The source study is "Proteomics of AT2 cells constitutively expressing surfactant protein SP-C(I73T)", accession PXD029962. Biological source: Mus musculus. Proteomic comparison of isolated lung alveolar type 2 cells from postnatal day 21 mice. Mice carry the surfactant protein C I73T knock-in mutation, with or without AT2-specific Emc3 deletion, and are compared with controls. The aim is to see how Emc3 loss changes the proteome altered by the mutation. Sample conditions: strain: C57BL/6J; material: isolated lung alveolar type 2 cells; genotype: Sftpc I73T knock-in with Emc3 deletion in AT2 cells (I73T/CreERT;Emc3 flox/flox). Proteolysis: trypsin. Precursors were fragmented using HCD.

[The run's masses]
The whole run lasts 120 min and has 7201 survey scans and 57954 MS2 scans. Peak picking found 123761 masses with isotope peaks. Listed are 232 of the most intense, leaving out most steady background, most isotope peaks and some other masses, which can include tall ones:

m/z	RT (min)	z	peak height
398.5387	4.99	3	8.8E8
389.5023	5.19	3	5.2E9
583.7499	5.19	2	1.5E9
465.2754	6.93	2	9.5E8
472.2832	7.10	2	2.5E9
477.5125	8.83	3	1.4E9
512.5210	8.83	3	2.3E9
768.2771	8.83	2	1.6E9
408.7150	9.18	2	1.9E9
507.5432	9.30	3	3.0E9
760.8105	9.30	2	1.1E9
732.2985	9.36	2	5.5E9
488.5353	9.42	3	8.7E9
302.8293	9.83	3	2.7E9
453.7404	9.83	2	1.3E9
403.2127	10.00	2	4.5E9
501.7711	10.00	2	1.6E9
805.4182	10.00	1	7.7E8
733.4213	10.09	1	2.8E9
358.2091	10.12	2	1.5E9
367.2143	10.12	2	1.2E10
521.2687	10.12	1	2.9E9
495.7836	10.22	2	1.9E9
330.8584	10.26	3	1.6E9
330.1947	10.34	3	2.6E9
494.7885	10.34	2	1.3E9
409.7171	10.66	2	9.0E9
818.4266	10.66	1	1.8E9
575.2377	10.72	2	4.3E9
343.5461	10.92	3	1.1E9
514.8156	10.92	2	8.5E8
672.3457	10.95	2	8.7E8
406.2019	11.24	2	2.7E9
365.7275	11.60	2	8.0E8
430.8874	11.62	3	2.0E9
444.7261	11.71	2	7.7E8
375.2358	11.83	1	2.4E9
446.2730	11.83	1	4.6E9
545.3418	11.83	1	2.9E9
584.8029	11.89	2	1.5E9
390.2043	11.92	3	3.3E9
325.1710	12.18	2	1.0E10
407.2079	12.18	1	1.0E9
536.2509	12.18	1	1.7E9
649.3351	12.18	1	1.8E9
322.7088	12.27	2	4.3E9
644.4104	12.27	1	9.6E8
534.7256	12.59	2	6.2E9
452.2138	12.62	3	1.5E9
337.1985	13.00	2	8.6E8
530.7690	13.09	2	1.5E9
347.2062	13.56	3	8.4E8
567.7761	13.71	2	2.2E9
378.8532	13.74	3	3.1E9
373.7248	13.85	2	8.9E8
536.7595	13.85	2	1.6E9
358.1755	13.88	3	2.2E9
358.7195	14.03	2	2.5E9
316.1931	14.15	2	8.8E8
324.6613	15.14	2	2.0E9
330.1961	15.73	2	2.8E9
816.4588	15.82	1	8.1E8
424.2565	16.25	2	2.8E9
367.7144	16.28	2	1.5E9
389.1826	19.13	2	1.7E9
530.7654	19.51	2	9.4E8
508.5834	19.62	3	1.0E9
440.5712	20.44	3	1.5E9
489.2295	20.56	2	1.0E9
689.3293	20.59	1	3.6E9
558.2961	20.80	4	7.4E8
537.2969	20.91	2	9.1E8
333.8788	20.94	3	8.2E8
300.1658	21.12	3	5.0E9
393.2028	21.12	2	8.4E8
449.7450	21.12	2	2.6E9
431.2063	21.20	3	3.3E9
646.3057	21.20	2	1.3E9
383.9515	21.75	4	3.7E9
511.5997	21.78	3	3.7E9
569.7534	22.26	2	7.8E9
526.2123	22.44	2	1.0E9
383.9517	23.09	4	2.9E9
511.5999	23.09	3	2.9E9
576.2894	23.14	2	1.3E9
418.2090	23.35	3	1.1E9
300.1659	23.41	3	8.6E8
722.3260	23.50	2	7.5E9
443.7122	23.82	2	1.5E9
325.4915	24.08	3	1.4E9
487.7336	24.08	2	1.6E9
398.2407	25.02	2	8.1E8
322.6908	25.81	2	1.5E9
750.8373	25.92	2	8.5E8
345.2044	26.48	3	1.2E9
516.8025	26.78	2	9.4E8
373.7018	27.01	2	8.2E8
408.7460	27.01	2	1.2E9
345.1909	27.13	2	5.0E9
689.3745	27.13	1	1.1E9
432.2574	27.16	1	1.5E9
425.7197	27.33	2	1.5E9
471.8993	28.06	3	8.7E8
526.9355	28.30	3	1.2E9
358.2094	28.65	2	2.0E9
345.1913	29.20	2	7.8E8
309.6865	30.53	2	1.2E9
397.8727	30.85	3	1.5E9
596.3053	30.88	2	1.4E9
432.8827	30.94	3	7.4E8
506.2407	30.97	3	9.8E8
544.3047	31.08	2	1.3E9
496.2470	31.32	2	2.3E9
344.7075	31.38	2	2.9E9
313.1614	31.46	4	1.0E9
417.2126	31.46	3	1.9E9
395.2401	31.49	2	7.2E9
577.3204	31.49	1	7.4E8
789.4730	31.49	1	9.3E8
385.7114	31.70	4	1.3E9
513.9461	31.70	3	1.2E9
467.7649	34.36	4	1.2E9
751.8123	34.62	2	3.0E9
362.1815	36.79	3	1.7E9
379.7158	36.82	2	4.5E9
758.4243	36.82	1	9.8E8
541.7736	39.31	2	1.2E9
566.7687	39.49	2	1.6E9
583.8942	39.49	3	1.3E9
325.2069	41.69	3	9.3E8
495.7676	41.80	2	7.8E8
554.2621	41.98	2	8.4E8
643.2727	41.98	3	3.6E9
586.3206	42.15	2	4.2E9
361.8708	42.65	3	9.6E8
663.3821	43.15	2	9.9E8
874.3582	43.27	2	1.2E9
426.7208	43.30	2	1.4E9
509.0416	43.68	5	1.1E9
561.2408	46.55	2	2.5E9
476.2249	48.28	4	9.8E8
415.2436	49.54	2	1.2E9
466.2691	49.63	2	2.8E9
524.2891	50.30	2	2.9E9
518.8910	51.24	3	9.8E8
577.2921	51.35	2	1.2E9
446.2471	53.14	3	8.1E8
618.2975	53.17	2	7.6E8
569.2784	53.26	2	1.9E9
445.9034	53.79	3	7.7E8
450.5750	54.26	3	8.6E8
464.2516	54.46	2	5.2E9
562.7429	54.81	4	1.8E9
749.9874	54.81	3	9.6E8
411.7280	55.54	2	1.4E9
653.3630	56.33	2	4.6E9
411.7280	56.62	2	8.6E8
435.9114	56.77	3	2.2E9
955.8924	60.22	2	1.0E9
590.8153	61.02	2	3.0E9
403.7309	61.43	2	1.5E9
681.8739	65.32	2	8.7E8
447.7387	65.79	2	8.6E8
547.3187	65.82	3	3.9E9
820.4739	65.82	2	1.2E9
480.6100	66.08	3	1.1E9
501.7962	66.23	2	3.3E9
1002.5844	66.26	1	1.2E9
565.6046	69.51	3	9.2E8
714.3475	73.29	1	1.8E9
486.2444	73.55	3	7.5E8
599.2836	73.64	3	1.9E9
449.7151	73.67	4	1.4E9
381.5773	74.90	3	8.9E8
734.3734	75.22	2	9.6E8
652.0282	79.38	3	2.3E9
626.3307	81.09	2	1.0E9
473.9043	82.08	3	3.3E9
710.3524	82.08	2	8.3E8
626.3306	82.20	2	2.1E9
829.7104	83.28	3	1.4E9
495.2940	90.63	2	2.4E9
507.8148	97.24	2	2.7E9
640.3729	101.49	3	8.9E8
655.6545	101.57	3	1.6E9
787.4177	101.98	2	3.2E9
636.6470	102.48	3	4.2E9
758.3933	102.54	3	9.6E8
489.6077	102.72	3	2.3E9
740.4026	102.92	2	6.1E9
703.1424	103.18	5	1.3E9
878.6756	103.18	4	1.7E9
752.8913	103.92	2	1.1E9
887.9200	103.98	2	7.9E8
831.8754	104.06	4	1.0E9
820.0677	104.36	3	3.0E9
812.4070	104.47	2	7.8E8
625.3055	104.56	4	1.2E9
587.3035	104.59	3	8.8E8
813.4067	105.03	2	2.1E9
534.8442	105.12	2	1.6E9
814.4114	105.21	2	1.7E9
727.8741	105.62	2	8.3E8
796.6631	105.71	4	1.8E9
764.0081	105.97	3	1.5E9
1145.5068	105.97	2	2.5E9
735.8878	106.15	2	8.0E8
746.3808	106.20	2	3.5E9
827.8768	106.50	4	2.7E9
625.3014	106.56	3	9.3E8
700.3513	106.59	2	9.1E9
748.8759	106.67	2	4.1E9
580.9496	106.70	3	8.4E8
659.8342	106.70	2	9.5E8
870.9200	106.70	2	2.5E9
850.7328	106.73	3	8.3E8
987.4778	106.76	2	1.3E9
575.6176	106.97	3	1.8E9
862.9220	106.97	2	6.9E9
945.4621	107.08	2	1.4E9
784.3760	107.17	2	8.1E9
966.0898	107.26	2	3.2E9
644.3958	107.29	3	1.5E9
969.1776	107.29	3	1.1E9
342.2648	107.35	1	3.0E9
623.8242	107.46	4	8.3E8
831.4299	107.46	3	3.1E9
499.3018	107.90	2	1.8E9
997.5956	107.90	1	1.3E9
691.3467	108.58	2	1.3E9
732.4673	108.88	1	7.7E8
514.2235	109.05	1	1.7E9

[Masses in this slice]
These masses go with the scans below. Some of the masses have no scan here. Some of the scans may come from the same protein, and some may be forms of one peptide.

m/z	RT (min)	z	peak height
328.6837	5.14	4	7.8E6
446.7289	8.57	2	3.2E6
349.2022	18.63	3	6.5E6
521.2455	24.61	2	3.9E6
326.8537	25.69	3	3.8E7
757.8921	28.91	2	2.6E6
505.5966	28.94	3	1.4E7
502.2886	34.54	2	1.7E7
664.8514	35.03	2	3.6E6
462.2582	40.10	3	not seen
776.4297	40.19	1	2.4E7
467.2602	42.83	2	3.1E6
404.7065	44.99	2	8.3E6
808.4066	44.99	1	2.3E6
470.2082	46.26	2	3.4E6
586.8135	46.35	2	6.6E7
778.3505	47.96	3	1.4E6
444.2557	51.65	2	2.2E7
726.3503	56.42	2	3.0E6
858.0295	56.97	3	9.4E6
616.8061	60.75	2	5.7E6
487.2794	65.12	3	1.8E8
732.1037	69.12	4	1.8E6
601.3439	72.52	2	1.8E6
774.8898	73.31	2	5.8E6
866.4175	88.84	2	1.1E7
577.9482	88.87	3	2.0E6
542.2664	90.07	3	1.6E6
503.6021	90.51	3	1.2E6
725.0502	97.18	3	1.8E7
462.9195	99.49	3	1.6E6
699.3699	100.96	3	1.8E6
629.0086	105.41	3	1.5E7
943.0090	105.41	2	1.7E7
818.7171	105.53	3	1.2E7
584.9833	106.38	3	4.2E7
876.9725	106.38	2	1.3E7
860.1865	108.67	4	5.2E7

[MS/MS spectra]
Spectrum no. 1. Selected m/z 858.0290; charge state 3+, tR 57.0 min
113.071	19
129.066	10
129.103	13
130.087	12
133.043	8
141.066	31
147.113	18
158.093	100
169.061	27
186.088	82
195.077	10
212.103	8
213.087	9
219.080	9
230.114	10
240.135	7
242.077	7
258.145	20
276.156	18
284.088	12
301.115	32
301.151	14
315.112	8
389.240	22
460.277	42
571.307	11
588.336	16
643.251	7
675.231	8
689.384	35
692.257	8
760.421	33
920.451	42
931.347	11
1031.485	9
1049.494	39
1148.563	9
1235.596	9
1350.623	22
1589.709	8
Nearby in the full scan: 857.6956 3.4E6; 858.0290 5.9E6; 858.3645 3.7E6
Fragment matches: no assignments
Candidates, best first: no reliable match

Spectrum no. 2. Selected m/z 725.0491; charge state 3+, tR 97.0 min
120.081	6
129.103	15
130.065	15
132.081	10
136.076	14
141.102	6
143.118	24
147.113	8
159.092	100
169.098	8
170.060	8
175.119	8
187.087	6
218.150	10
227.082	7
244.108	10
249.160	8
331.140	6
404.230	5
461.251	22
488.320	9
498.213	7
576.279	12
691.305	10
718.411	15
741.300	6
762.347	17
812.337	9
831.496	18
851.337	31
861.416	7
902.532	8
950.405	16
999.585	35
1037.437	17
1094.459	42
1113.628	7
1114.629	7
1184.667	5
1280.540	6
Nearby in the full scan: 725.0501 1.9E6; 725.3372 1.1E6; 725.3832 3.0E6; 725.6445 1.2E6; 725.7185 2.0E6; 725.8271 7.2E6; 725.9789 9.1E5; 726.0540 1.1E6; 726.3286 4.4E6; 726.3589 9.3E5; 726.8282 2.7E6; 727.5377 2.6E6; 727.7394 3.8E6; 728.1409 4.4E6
Fragment matches: y1 = 175.12; y4 = 488.32; b6 = 691.31; y6 = 718.41; b7 = 762.35; y7 = 831.50; b8 = 861.42; y8 = 902.53; y9 = 999.59; y10 = 1113.63; y10 isotope = 1114.63; y11 = 1184.67
Candidates, best first:
1) C[+57.0215]KDISSAVQANPALTELSLR, 99%

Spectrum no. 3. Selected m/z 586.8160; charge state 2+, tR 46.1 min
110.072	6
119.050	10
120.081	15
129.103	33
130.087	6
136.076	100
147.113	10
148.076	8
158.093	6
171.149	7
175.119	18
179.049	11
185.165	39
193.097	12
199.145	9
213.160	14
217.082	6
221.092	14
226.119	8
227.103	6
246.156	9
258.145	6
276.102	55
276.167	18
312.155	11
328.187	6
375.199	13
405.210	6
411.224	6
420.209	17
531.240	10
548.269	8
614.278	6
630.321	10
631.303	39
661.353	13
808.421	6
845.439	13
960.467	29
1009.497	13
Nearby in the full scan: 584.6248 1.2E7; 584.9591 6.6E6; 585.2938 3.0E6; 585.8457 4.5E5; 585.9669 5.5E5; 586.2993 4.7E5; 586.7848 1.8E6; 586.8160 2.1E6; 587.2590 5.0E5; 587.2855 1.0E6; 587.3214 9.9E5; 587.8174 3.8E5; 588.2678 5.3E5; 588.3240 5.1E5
Fragment matches: y1-NH3 = 158.09; y1 = 175.12; a2 = 185.17; b2 = 213.16; y2 = 276.17; b3 = 328.19; y3 = 405.21; b4-H2O = 411.22; y5-NH3 = 614.28; y5 = 631.30; y7 = 845.44; y8 = 960.47
Candidates, best first:
1) LVDTLPQ[+0.9840]ETR, 95%

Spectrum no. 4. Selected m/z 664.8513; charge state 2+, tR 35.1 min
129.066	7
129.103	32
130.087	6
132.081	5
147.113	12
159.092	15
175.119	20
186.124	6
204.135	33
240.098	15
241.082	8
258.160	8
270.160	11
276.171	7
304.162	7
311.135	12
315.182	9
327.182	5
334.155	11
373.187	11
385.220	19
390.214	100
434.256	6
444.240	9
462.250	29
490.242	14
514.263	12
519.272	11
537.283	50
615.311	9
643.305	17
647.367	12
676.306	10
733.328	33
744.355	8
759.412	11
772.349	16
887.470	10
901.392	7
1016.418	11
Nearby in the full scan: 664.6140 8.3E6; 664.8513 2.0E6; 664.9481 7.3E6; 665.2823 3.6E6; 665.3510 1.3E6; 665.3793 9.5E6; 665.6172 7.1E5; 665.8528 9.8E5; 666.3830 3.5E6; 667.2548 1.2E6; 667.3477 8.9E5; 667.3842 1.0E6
Fragment matches: y1 = 175.12; b2-H2O = 240.10; b2-NH3 = 241.08; b3-H2O = 311.14; y7++ = 444.24; y6 = 759.41; y7 = 887.47
Candidates, best first:
1) EQALQSLQQQR, 90%
Likely also present: RLDEEEEDNEGGEWER (3+, m/z 664.61): y2 = 304.16; b3 = 385.22; y3 = 490.24; b4 = 514.26; b5 = 643.31; y5 = 676.31; y6 = 733.33; b6 = 772.35; b7 = 901.39; b8 = 1016.42

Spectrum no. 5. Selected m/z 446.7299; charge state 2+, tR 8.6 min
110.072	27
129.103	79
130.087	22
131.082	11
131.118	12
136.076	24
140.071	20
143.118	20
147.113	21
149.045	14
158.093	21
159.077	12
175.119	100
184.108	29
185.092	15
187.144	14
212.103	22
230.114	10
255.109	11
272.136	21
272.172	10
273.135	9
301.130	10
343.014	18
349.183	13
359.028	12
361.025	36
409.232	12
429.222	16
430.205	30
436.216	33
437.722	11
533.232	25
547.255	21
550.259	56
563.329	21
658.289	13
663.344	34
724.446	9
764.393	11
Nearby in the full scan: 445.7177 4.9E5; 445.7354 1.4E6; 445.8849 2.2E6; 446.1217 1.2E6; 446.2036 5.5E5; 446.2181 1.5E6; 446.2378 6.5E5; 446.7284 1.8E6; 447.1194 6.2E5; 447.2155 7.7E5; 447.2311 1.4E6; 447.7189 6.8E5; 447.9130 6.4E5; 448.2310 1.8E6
Fragment matches: y1-NH3 = 158.09; y1 = 175.12; b2-H2O = 212.10; b2 = 230.11; y3 = 349.18; y4 = 436.22; parent-H2O++ = 437.72; y5-NH3 = 533.23; y5 = 550.26; y6 = 663.34; y7 = 764.39
Candidates, best first:
1) QTLNSSSR, 99%

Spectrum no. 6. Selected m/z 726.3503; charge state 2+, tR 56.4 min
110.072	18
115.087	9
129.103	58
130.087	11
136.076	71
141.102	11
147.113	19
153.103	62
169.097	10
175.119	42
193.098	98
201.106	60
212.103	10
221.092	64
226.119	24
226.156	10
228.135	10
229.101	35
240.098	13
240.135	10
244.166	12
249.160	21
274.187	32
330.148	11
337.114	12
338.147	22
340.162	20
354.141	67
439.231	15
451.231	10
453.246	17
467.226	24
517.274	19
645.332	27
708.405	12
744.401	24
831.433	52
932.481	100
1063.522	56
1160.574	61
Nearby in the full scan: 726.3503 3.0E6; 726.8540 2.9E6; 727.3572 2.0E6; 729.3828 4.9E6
Fragment matches: Imm-Y = 136.08; internal AP-CO = 141.10; internal AP = 169.10; y1 = 175.12; a2 = 193.10; internal PM-CO = 201.11; b2 = 221.09; internal VQ = 228.14; internal PM = 229.10; y2 = 274.19; internal PMT = 330.15; y4 = 517.27; y5 = 645.33; y6 = 744.40; y7 = 831.43; y8 = 932.48; y9 = 1063.52; y10 = 1160.57
Candidates, best first:
1) GYAPMTSVQNEVR, 99%

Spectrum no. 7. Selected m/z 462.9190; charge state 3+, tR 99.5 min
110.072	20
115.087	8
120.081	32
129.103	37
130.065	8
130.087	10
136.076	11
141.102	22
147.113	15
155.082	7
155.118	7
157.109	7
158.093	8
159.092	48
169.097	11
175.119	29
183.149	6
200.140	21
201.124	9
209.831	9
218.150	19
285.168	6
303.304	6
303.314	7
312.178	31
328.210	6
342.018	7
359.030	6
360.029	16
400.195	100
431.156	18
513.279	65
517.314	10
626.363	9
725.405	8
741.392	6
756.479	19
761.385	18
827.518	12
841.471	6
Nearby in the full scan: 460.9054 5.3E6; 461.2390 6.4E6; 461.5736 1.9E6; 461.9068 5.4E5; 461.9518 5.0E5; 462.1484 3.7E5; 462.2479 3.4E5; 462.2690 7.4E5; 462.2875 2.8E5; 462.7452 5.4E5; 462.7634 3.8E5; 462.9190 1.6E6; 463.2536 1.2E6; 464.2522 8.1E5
Fragment matches: y1-H2O = 129.10; y1-NH3 = 130.09; y1 = 147.11; Imm-W = 159.09; y2-H2O = 200.14; y2-NH3 = 201.12; y2 = 218.15; b2 = 285.17; b3 = 400.20; internal DEW = 431.16; b4 = 513.28; y4 = 517.31; b5 = 626.36; b6 = 741.39; y6 = 761.39
Candidates, best first:
1) RQDLIDEWIAK, 99%

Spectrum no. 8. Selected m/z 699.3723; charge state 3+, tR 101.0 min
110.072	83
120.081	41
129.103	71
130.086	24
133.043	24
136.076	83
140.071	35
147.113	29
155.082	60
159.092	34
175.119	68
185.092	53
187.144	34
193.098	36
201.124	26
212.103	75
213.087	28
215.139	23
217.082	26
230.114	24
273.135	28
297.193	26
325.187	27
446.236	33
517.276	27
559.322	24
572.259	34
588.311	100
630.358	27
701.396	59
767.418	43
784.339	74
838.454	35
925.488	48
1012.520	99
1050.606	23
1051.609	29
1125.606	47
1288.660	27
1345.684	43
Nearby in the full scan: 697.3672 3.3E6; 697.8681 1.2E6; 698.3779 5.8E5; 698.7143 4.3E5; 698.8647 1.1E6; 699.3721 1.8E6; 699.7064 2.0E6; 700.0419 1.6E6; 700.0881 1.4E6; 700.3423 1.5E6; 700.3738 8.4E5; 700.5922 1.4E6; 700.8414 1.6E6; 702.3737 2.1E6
Fragment matches: Imm-H = 110.07; y1-H2O = 129.10; y1-NH3 = 130.09; Imm-C(cam) = 133.04; y1 = 147.11; b2-H2O = 212.10; b2-NH3 = 213.09; b2 = 230.11; b3-H2O = 325.19; y4 = 446.24; y5 = 559.32; y6 = 630.36; y7 = 767.42; y18-NH3++ = 925.49; y10 = 1050.61; y10 isotope = 1051.61
Candidates, best first:
1) QTISNAC[+57.0215]GTIGLIHAIANNK, 90%
Likely also present: NWRDPDQTDGPGLGYLSSHIANVER (4+, m/z 700.09): y1 = 175.12; y4 = 517.28; b4 = 572.26; y5 = 588.31; y6 = 701.40; b6 = 784.34; y7 = 838.45; y9 = 1012.52; y10 = 1125.61; y11 = 1288.66; y12 = 1345.68

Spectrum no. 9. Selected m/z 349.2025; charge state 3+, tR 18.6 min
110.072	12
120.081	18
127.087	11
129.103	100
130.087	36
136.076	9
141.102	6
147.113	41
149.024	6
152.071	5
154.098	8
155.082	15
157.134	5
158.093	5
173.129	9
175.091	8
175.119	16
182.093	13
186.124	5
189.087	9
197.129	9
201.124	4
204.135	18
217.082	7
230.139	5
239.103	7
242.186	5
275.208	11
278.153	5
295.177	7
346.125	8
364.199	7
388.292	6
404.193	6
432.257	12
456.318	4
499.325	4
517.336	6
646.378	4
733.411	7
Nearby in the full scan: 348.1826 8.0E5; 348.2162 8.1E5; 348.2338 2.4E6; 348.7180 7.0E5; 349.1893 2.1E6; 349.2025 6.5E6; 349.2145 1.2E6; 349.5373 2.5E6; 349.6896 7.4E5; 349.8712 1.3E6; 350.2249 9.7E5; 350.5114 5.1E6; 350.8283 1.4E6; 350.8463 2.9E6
Fragment matches: y1-H2O = 129.10; y1-NH3 = 130.09; y1 = 147.11; b2-H2O = 182.09; y2 = 275.21; b3-H2O = 295.18; internal SEE = 346.13; y3 = 388.29; y4-H2O = 499.33; y4 = 517.34; y5 = 646.38; y6 = 733.41
Candidates, best first:
1) QALSEEIKK, 99%

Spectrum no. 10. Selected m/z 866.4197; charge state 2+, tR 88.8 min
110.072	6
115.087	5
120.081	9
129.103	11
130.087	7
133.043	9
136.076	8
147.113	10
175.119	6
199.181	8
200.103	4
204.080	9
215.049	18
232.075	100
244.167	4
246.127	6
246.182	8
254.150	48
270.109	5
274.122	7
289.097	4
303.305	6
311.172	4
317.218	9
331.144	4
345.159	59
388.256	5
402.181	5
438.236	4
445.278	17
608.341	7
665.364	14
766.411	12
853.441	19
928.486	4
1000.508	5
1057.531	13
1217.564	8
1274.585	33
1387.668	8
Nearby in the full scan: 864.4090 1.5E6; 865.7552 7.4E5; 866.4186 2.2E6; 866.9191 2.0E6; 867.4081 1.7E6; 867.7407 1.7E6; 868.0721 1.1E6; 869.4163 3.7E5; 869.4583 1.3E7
Fragment matches: Imm-F = 120.08; y1-H2O = 129.10; y1-NH3 = 130.09; Imm-C(cam) = 133.04; Imm-Y = 136.08; y1 = 147.11; internal GAA = 200.10; a2 = 204.08; b2 = 232.08; internal C[+57.0215]L-CO = 246.13; y2 = 246.18; internal C[+57.0215]L = 274.12; y3 = 317.22; internal IGC[+57.0215] = 331.14; b3 = 345.16; y4 = 388.26; y5 = 445.28; y6 = 608.34; y7 = 665.36; y8 = 766.41; y9 = 853.44; y10 = 1000.51; y11 = 1057.53; y12 = 1217.56; y13 = 1274.59; y14 = 1387.67
Candidates, best first:
1) AC[+57.0215]LIGC[+57.0215]GFSTGYGAAVK, 99%

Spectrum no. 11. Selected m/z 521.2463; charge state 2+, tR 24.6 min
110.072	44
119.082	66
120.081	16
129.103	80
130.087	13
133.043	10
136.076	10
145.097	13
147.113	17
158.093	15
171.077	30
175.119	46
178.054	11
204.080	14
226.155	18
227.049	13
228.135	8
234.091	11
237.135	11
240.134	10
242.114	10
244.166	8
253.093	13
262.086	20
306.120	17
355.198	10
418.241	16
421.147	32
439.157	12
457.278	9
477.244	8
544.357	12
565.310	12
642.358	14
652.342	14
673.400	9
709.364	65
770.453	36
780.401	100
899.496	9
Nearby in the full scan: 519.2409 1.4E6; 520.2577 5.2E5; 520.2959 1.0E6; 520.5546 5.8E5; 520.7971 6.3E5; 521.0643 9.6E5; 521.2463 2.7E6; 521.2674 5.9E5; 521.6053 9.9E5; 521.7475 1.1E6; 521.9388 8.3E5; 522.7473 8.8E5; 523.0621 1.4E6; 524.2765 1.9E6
Fragment matches: Imm-F = 120.08; Imm-C(cam) = 133.04; y1-NH3 = 158.09; y1 = 175.12; a2 = 234.09; b2 = 262.09; y4 = 418.24; y5 = 565.31; y6 = 652.34; y7 = 709.36; y8 = 780.40
Candidates, best first:
1) TC[+57.0215]AGSFSGVR, 99%

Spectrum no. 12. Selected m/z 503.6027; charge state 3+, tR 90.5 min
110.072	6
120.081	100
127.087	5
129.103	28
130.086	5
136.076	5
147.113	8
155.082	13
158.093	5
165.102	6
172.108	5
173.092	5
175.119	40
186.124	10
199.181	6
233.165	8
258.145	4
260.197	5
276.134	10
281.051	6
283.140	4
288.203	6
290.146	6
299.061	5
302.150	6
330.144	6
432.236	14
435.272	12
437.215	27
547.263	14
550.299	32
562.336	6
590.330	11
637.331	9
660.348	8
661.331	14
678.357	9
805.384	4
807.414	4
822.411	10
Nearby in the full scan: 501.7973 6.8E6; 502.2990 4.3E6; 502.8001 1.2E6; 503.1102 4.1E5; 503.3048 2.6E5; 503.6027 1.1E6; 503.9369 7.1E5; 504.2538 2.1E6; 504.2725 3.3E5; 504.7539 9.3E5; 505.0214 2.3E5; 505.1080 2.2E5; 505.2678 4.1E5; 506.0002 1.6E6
Fragment matches: Imm-F = 120.08; internal PG-CO = 127.09; internal PG = 155.08; y1-NH3 = 158.09; y1 = 175.12; b2 = 186.12; internal PGQ = 283.14; y2 = 288.20; y3 = 435.27; y4 = 550.30; a6 = 562.34; b6 = 590.33; y5 = 637.33; y7-NH3 = 805.38; y7 = 822.41
Candidates, best first:
1) KGSFGLPGQSDFLR, 99%

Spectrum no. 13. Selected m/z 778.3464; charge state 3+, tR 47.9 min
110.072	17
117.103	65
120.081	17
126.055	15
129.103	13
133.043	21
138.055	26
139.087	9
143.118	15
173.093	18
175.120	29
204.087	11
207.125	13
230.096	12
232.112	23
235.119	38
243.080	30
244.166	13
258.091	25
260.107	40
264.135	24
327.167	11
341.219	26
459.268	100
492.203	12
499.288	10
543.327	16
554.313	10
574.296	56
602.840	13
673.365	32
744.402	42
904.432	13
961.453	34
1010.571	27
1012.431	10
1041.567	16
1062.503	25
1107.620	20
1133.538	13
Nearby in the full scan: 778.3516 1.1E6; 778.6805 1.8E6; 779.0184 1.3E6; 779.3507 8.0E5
Fragment matches: Imm-H = 110.07; Imm-F = 120.08; Imm-C(cam) = 133.04; internal AT = 173.09; y1 = 175.12; internal PH-CO = 207.13; internal C[+57.0215]P-CO = 230.10; a2 = 232.11; internal PH = 235.12; internal C[+57.0215]P = 258.09; b2 = 260.11; y5 = 459.27; internal PC[+57.0215]PH = 492.20; y6 = 574.30; y7 = 673.37; y8 = 744.40; y9 = 904.43; y10 = 961.45; y11 = 1062.50; y12 = 1133.54
Candidates, best first:
1) VC[+57.0215]PC[+57.0215]PHTNSFATGC[+57.0215]AVDGGAVR, 90%

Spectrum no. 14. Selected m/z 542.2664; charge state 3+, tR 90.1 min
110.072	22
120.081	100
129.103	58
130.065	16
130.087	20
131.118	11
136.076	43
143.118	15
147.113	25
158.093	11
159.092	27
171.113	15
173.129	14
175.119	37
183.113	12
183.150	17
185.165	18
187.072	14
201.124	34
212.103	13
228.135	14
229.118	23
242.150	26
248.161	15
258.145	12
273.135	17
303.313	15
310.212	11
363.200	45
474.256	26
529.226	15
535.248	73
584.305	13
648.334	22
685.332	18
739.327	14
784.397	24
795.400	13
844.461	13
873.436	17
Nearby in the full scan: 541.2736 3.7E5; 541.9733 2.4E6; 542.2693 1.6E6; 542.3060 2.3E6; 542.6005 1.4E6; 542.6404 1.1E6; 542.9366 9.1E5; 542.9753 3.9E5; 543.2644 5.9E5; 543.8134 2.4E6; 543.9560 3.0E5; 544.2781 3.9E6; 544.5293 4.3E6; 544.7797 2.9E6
Fragment matches: Imm-F = 120.08; y1-NH3 = 158.09; y1 = 175.12; a2 = 201.12; b2 = 229.12; y3 = 363.20; y5 = 535.25; y6 = 648.33; y7 = 795.40
Candidates, best first:
1) LDSTQVGEFLGDSTR, 90%

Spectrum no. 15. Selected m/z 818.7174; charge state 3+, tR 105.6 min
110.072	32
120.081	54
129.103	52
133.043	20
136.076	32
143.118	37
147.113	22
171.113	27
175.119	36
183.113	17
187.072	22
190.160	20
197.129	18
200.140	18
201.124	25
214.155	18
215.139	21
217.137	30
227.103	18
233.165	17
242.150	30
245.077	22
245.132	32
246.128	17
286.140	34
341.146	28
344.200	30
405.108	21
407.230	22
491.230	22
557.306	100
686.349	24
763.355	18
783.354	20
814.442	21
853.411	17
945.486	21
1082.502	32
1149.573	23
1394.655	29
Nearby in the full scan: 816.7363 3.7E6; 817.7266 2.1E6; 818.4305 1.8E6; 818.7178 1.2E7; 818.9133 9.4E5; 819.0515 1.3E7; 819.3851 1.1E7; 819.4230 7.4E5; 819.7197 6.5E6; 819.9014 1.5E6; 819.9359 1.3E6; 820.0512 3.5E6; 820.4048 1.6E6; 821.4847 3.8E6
Fragment matches: Imm-F = 120.08; Imm-C(cam) = 133.04; a2 = 143.12; b2 = 171.11; y1 = 175.12; b3 = 286.14; internal DEC[+57.0215] = 405.11; y5 = 557.31; y6 = 686.35; y14++ = 763.36; y7 = 814.44; y8 = 945.49; y10 = 1149.57; y13 = 1394.66
Candidates, best first:
1) VADEC[+57.0215]IQIMGGMGFMKEPGVER, 90%

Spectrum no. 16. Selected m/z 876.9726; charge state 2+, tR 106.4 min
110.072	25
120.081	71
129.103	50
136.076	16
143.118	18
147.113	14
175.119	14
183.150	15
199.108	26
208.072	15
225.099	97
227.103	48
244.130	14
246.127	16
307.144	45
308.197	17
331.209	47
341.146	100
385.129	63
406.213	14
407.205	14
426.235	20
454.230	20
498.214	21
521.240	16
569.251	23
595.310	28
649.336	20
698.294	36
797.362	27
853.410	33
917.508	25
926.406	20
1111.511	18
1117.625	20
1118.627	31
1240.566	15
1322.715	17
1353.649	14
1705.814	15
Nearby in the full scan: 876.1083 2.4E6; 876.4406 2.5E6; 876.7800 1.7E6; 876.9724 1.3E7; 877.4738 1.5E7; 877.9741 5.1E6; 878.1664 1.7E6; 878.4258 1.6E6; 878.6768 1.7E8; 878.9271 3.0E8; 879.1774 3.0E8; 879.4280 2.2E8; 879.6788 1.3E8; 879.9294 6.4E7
Fragment matches: Imm-F = 120.08; a2 = 143.12; y1 = 175.12; y3 = 331.21; y8 = 917.51; y10 = 1117.63
Candidates, best first:
1) GIFNGFSITLKEDGVR, 90%

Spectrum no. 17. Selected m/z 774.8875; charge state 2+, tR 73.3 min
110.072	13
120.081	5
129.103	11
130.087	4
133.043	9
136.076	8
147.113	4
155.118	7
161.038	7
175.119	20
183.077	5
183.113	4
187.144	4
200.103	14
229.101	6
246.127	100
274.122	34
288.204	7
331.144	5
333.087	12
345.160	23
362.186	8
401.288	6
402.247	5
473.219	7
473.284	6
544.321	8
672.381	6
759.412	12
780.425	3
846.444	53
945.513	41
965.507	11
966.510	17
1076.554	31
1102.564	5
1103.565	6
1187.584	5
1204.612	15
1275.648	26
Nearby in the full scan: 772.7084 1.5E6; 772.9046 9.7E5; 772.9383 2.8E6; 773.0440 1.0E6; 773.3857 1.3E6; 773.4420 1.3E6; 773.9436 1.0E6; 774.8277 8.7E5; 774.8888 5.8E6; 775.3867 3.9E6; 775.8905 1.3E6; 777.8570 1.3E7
Fragment matches: a1 = 133.04; y1 = 175.12; internal AQ = 200.10; a2 = 246.13; b2 = 274.12; y2 = 288.20; internal AQM = 331.14; b3 = 345.16; y3 = 402.25; b4 = 473.22; y4 = 473.28; y5 = 544.32; y6 = 672.38; y7 = 759.41; y8 = 846.44; y9 = 945.51; y10 = 1076.55; y11-NH3 = 1187.58; y11 = 1204.61; y12 = 1275.65
Candidates, best first:
1) C[+57.0215]IAQMVSSQAANIR, 99%

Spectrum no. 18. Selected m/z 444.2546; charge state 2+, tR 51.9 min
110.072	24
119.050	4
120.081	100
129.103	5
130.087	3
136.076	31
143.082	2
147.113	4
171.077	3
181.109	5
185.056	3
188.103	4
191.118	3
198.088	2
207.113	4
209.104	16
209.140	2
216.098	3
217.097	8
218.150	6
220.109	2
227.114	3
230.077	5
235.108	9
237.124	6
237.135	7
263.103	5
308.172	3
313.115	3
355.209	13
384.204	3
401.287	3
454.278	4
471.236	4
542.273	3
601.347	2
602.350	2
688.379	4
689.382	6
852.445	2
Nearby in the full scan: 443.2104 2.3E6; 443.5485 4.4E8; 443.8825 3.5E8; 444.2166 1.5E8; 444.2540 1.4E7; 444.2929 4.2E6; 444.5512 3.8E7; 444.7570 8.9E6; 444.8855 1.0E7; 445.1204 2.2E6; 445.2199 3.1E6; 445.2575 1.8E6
Fragment matches: y1-H2O = 129.10; y1-NH3 = 130.09; y1 = 147.11
Candidates, best first:
1) LGPTQMLK, 60%
2) other, 40%
Likely also present: FDNTYSFVHAK (3+, m/z 443.55): y2 = 218.15; b2 = 263.10; y3 = 355.21; y4 = 454.28; y5 = 601.35; y6 = 688.38

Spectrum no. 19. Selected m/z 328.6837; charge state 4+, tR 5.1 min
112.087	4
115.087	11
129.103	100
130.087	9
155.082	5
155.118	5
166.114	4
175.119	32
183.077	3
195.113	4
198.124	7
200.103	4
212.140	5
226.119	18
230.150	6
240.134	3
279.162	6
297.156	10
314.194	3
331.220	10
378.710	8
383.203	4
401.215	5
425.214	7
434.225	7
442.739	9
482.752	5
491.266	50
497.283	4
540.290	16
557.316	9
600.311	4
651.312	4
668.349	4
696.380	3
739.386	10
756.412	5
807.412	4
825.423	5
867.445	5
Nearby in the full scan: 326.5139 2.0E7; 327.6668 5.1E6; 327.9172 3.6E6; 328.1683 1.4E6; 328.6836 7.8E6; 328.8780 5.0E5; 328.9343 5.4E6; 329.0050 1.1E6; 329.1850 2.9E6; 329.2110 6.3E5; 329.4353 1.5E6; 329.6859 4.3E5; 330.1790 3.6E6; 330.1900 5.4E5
Fragment matches: Imm-R-NH3 = 112.09; y2++ = 166.11; y1 = 175.12; internal PQ-CO = 198.12; internal QA = 200.10; internal TK-H2O = 212.14; internal PQ = 226.12; internal TK = 230.15; y4++ = 279.16; internal PQA = 297.16; y2-NH3 = 314.19; y2 = 331.22; y6++ = 378.71; internal PER = 383.20; internal PQAQ = 425.21; y7-NH3++ = 434.23; y7++ = 442.74; y8-NH3++ = 482.75; y8++ = 491.27; y4-NH3 = 540.29; y4 = 557.32; internal PQAQPE = 651.31; y5-NH3 = 668.35; y6-NH3 = 739.39; y6 = 756.41; y7-NH3 = 867.45
Candidates, best first:
1) TTKPQAQPERR, 99%

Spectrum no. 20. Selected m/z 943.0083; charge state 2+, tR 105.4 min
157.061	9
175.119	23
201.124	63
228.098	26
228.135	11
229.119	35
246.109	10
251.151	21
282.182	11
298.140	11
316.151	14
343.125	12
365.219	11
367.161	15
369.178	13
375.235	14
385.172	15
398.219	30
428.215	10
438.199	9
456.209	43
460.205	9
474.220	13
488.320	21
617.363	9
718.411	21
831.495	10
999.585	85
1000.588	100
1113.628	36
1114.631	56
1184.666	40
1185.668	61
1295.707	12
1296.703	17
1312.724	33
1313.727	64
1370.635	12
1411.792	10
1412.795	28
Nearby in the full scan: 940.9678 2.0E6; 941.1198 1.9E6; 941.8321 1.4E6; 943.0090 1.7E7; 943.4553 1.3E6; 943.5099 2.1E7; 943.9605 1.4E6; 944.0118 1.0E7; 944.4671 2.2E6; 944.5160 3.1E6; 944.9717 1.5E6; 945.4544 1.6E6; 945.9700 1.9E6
Compared with scan 2, this peptide measures about 288.12 Da lighter. Recurring here: that scan's y1, y4, y6, y7, y9, y10 and y11. Shifted by that mass: scan 2's b7 to 474.22 (b5 here).
Fragment matches: y1 = 175.12; a2 = 201.12; internal SSA-H2O = 228.10; internal VQ = 228.14; b2 = 229.12; internal SSA = 246.11; internal PAL = 282.18; b3-H2O = 298.14; b3 = 316.15; y3 = 375.24; b4-H2O = 385.17; b5-H2O = 456.21; b5 = 474.22; y4 = 488.32; y5 = 617.36; y6 = 718.41; y7 = 831.50; y9 = 999.59; y9 isotope = 1000.59; y10 = 1113.63; y11 = 1184.67; y12-NH3 = 1295.71; y12-NH3 isotope = 1296.70; y12 = 1312.72; y13 = 1411.79
Candidates, best first:
1) DISSAVQANPALTELSLR, 99%

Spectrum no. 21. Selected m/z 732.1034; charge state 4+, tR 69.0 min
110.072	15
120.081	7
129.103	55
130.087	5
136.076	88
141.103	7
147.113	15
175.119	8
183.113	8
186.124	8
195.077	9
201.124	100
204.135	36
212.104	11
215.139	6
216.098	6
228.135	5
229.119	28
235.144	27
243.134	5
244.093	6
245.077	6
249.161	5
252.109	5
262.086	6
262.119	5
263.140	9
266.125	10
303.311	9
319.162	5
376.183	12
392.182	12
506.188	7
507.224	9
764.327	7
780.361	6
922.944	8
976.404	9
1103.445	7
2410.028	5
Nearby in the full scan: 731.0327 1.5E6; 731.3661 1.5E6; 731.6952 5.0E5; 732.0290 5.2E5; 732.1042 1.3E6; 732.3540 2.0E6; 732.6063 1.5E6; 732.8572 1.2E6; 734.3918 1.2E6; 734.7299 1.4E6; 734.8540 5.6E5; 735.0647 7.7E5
Fragment matches: Imm-H = 110.07; y1-H2O = 129.10; y1-NH3 = 130.09; Imm-Y = 136.08; y1 = 147.11; y2-H2O = 186.12; a2 = 201.12; y2 = 204.14; internal NP = 212.10; internal TL = 215.14; internal DQ-CO = 216.10; b2 = 229.12; internal YV-CO = 235.14; internal DQ = 244.09; internal NH = 252.11; internal YV = 263.14; internal HQ = 266.13; y3 = 319.16; y4 = 376.18; b3 = 392.18; y5 = 507.22; y7 = 764.33; y14++ = 780.36; y17++ = 922.94; y9 = 976.40
Candidates, best first:
1) DLYVNPNHQATLGQERLPDQEMGDGK, 90%

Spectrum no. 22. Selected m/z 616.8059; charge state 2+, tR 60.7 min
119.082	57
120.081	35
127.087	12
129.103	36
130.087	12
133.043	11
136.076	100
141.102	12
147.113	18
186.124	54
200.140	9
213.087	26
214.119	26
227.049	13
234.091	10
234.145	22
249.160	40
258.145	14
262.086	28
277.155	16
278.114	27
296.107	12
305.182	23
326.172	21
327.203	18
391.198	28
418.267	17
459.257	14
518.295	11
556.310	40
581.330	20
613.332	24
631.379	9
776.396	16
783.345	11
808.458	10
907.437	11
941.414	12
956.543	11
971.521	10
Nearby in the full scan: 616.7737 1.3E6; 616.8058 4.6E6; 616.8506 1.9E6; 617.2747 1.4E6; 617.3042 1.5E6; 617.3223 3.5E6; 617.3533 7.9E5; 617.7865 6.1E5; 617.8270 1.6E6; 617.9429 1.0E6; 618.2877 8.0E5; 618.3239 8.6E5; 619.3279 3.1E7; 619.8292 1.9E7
Fragment matches: y1-H2O = 129.10; y1-NH3 = 130.09; Imm-C(cam) = 133.04; Imm-Y = 136.08; y1 = 147.11; a2 = 234.09; y2 = 234.15; b2 = 262.09; y3 = 305.18; internal YNI = 391.20; y4 = 418.27; y5 = 581.33; y7 = 808.46; y8 = 971.52
Candidates, best first:
1) TC[+57.0215]YNIYLASK, 99%

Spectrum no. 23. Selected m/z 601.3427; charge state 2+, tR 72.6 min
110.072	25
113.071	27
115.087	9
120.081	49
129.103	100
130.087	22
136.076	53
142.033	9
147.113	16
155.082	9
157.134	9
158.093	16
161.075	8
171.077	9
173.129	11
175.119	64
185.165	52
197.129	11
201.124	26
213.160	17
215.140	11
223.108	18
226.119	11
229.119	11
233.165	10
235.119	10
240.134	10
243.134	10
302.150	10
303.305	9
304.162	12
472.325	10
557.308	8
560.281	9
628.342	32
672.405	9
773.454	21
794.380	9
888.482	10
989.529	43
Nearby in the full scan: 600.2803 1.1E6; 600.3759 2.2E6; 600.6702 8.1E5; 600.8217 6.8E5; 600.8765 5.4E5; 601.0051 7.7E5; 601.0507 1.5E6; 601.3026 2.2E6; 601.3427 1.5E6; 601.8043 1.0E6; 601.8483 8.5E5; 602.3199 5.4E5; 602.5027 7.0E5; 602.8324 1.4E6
Fragment matches: y1-NH3 = 158.09; y1 = 175.12; a2 = 185.17; b2 = 213.16; y4 = 472.33; y6 = 672.41; y7 = 773.45; y8 = 888.48; y9 = 989.53
Candidates, best first:
1) LVTDTAEILAR, 99%

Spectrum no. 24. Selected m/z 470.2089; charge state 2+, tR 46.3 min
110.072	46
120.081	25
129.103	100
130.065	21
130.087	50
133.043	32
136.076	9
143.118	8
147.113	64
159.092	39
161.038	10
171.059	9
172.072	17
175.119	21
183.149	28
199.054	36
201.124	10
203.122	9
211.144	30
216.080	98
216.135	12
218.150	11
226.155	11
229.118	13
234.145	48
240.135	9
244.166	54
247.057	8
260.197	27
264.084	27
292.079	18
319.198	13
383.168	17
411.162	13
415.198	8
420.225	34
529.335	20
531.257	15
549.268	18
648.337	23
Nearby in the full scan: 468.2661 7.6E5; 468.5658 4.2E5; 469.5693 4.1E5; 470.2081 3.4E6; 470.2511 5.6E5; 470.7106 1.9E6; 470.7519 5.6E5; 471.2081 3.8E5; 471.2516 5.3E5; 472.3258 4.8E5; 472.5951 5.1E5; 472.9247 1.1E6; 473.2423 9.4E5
Fragment matches: y1-H2O = 129.10; y1-NH3 = 130.09; a1 = 133.04; y1 = 147.11; Imm-W = 159.09; y2-H2O = 216.14; y2 = 234.15; a2 = 264.08; b2 = 292.08; internal VEW = 415.20; y3 = 420.23; y4-H2O = 531.26; y4 = 549.27; y5 = 648.34
Candidates, best first:
1) C[+57.0215]MVEWSK, 99%

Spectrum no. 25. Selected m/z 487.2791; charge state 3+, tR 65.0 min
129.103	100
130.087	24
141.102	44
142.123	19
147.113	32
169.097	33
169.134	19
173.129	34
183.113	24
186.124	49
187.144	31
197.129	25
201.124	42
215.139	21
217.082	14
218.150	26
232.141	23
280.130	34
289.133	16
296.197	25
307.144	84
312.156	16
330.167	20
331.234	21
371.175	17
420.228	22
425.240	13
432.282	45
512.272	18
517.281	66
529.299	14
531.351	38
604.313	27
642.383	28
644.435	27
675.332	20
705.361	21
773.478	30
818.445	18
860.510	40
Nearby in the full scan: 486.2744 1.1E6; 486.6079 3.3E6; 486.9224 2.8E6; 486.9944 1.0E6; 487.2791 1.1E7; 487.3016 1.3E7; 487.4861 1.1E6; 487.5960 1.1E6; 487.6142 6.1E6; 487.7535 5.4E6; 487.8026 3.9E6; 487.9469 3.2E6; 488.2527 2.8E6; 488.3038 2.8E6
Fragment matches: y1-H2O = 129.10; y1-NH3 = 130.09; y1 = 147.11; a2 = 187.14; b2-H2O = 197.13; b2 = 215.14; y2-H2O = 289.13; y2 = 307.14; internal PLC[+57.0215] = 371.18; y3 = 420.23; b4-NH3 = 512.27; y4 = 517.28; b4 = 529.30; y5 = 604.31; b5 = 642.38; y6 = 705.36; y7 = 818.45
Candidates, best first:
1) LTEK[+57.0215]ILTSPLC[+57.0215]K, 65%
2) LTE[+57.0215]KILTSPLC[+57.0215]K, 10%
3) other, 25%

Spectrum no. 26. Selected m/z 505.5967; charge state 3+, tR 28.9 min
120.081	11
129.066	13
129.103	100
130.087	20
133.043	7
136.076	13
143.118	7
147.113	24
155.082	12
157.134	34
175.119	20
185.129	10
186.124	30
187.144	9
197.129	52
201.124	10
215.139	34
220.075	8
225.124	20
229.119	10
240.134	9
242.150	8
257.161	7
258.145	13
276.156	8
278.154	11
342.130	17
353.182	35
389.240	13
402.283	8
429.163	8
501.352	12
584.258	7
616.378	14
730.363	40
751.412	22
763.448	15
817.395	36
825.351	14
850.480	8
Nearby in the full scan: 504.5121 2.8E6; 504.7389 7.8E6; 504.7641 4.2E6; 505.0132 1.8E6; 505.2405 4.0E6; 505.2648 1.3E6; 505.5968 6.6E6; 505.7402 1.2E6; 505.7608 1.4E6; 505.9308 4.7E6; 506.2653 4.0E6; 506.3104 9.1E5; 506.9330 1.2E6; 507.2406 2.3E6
Fragment matches: y1-H2O = 129.10; y1-NH3 = 130.09; y1 = 147.11; a2 = 215.14; b2-H2O = 225.12; internal AGK = 257.16; y2-H2O = 258.15; y2 = 276.16; internal PED = 342.13; b3-H2O = 353.18; y3 = 389.24; internal SPED = 429.16; internal PEDLE = 584.26; y6 = 730.36; y7 = 817.40
Candidates, best first:
1) ELQAAGKSPEDLEK, 90%

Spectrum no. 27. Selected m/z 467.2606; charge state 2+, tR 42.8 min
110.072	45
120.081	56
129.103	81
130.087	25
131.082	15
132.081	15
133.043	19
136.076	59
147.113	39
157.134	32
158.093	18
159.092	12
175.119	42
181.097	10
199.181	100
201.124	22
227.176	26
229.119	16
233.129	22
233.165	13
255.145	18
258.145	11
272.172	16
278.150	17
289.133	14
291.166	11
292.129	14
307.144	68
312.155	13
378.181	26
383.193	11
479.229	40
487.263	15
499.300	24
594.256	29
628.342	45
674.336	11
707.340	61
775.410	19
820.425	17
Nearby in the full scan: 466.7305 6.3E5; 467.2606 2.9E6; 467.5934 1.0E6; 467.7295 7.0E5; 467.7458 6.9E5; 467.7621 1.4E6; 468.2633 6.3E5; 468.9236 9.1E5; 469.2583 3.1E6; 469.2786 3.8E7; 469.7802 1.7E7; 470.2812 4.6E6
Fragment matches: y1-H2O = 129.10; y1-NH3 = 130.09; Imm-C(cam) = 133.04; y1 = 147.11; a2 = 199.18; b2 = 227.18; y2-H2O = 289.13; y2 = 307.14; y3 = 378.18; y4 = 479.23; y5 = 594.26; y6 = 707.34; y7 = 820.43
Candidates, best first:
1) ILLDTAC[+57.0215]K, 99%

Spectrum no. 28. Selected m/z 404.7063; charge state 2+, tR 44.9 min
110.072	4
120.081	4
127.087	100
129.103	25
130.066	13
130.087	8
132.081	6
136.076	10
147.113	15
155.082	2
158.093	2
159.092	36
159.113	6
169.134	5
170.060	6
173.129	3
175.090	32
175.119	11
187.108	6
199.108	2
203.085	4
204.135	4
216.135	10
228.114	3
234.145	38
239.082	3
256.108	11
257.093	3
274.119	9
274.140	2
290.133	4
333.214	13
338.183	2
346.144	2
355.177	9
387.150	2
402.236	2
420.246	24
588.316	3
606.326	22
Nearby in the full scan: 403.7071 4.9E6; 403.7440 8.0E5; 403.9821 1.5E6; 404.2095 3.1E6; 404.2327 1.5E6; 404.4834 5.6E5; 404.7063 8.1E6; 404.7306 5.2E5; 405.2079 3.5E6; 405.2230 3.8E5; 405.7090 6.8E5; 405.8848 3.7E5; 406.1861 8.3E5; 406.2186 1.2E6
Fragment matches: y1-H2O = 129.10; y1-NH3 = 130.09; y1 = 147.11; Imm-W = 159.09; internal SV-CO = 159.11; a2 = 175.09; internal SV = 187.11; b2 = 203.09; y2-H2O = 216.14; y2 = 234.15; internal WS-H2O = 256.11; internal WS = 274.12; internal SVS = 274.14; y3 = 333.21; y4-H2O = 402.24; y4 = 420.25; y5-H2O = 588.32; y5 = 606.33
Candidates, best first:
1) AMWSVSK, 99%

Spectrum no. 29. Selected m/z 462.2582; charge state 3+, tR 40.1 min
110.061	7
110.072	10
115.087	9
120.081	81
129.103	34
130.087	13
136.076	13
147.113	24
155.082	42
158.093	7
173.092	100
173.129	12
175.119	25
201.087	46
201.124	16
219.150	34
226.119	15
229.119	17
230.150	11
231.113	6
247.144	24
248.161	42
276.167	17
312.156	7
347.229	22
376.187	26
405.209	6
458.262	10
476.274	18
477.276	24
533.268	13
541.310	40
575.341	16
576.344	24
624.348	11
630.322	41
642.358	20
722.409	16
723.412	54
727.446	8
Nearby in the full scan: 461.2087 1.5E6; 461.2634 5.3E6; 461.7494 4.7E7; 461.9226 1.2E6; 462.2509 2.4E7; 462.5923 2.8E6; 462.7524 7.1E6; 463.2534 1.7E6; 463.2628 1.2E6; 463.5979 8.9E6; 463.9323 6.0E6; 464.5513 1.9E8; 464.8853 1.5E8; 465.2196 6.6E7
Against scan 3, this peptide measures about 212.14 Da heavier. Shared peaks include that scan's y1, y2 and y3.
Fragment matches: y1-NH3 = 158.09; y1 = 175.12; y2 = 276.17; y3 = 405.21; y4 = 533.27; b4 = 541.31; b5-H2O = 624.35; y5 = 630.32; b5 = 642.36
Candidates, best first:
1) [+57.0215]-RLVDTLPQETR, 60%
2) RLVD[+57.0215]TLPQETR, 5%
3) other, 35%

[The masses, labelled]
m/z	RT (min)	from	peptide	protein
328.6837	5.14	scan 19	TTKPQAQPERR	Fech
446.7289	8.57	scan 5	QTLNSSSR	a variant or close relative of Arhgef7
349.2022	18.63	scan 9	QALSEEIKK	Guk1
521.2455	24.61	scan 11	TC[+57.0215]AGSFSGVR	Tbcel
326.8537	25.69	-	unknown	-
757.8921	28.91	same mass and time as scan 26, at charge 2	ELQAAGKSPEDLEK	Gpi
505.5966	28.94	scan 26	ELQAAGKSPEDLEK	Gpi
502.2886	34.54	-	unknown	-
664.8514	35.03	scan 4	EQALQSLQQQR	Eea1
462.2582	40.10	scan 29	[+57.0215]-RLVDTLPQETR (uncertain)	Scgb1a1, if the peptide is right
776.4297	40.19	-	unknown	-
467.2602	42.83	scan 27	ILLDTAC[+57.0215]K	Wdr81
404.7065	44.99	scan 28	AMWSVSK	Bpifb1
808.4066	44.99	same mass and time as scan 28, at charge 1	AMWSVSK	Bpifb1
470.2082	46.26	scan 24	C[+57.0215]MVEWSK	Arfgef2 (or a close relative)
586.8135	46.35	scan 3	LVDTLPQ[+0.9840]ETR	Scgb1a1
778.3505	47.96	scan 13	VC[+57.0215]PC[+57.0215]PHTNSFATGC[+57.0215]AVDGGAVR	Lama3
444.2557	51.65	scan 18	LGPTQMLK (uncertain)	Bpifb1, if the peptide is right
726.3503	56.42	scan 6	GYAPMTSVQNEVR	Lama3
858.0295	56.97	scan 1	unknown	-
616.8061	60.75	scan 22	TC[+57.0215]YNIYLASK	Arfgef2 (or a close relative)
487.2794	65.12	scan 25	LTEK[+57.0215]ILTSPLC[+57.0215]K (uncertain)	Scgb1a1, if the peptide is right
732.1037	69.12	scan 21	DLYVNPNHQATLGQERLPDQEMGDGK	Arfgef2
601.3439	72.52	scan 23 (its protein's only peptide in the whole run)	LVTDTAEILAR	Zhx2 (rests on one peptide)
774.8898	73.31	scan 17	C[+57.0215]IAQMVSSQAANIR	Arfgef2
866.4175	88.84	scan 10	AC[+57.0215]LIGC[+57.0215]GFSTGYGAAVK	Adh7
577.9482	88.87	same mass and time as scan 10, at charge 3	AC[+57.0215]LIGC[+57.0215]GFSTGYGAAVK	Adh7
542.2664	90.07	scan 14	LDSTQVGEFLGDSTR	Arfgef2
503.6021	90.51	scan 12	KGSFGLPGQSDFLR	Pitpnm2
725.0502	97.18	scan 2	C[+57.0215]KDISSAVQANPALTELSLR	Rnh1
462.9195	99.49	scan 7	RQDLIDEWIAK	Kat7
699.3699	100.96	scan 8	QTISNAC[+57.0215]GTIGLIHAIANNK	Uchl3
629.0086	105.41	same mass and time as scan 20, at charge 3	DISSAVQANPALTELSLR	Rnh1
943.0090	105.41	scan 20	DISSAVQANPALTELSLR	Rnh1
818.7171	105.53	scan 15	VADEC[+57.0215]IQIMGGMGFMKEPGVER	Acadvl
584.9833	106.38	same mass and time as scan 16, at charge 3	GIFNGFSITLKEDGVR	Slc25a3
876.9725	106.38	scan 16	GIFNGFSITLKEDGVR	Slc25a3
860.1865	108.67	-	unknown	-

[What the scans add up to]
- Scans 2 and 20: 2 peptides of Ribonuclease inhibitor (Rnh1, Q91VI7). These scans cover residues 40-59 of its 456 residues.
- Scans 6 and 13: 2 peptides of Laminin subunit alpha-3 (Lama3, Q61789). These scans cover residues 757-769 and 1730-1751 of its 3330 residues.
- Scans 14, 17, 21, 22 and 24: 5 peptides of Brefeldin A-inhibited guanine nucleotide-exchange protein 2 (Arfgef2, A2A5R2). These scans cover residues 165-174, 580-612, 695-709 and 1213-1226 of its 1792 residues. 2 of the peptides could also come from a close relative.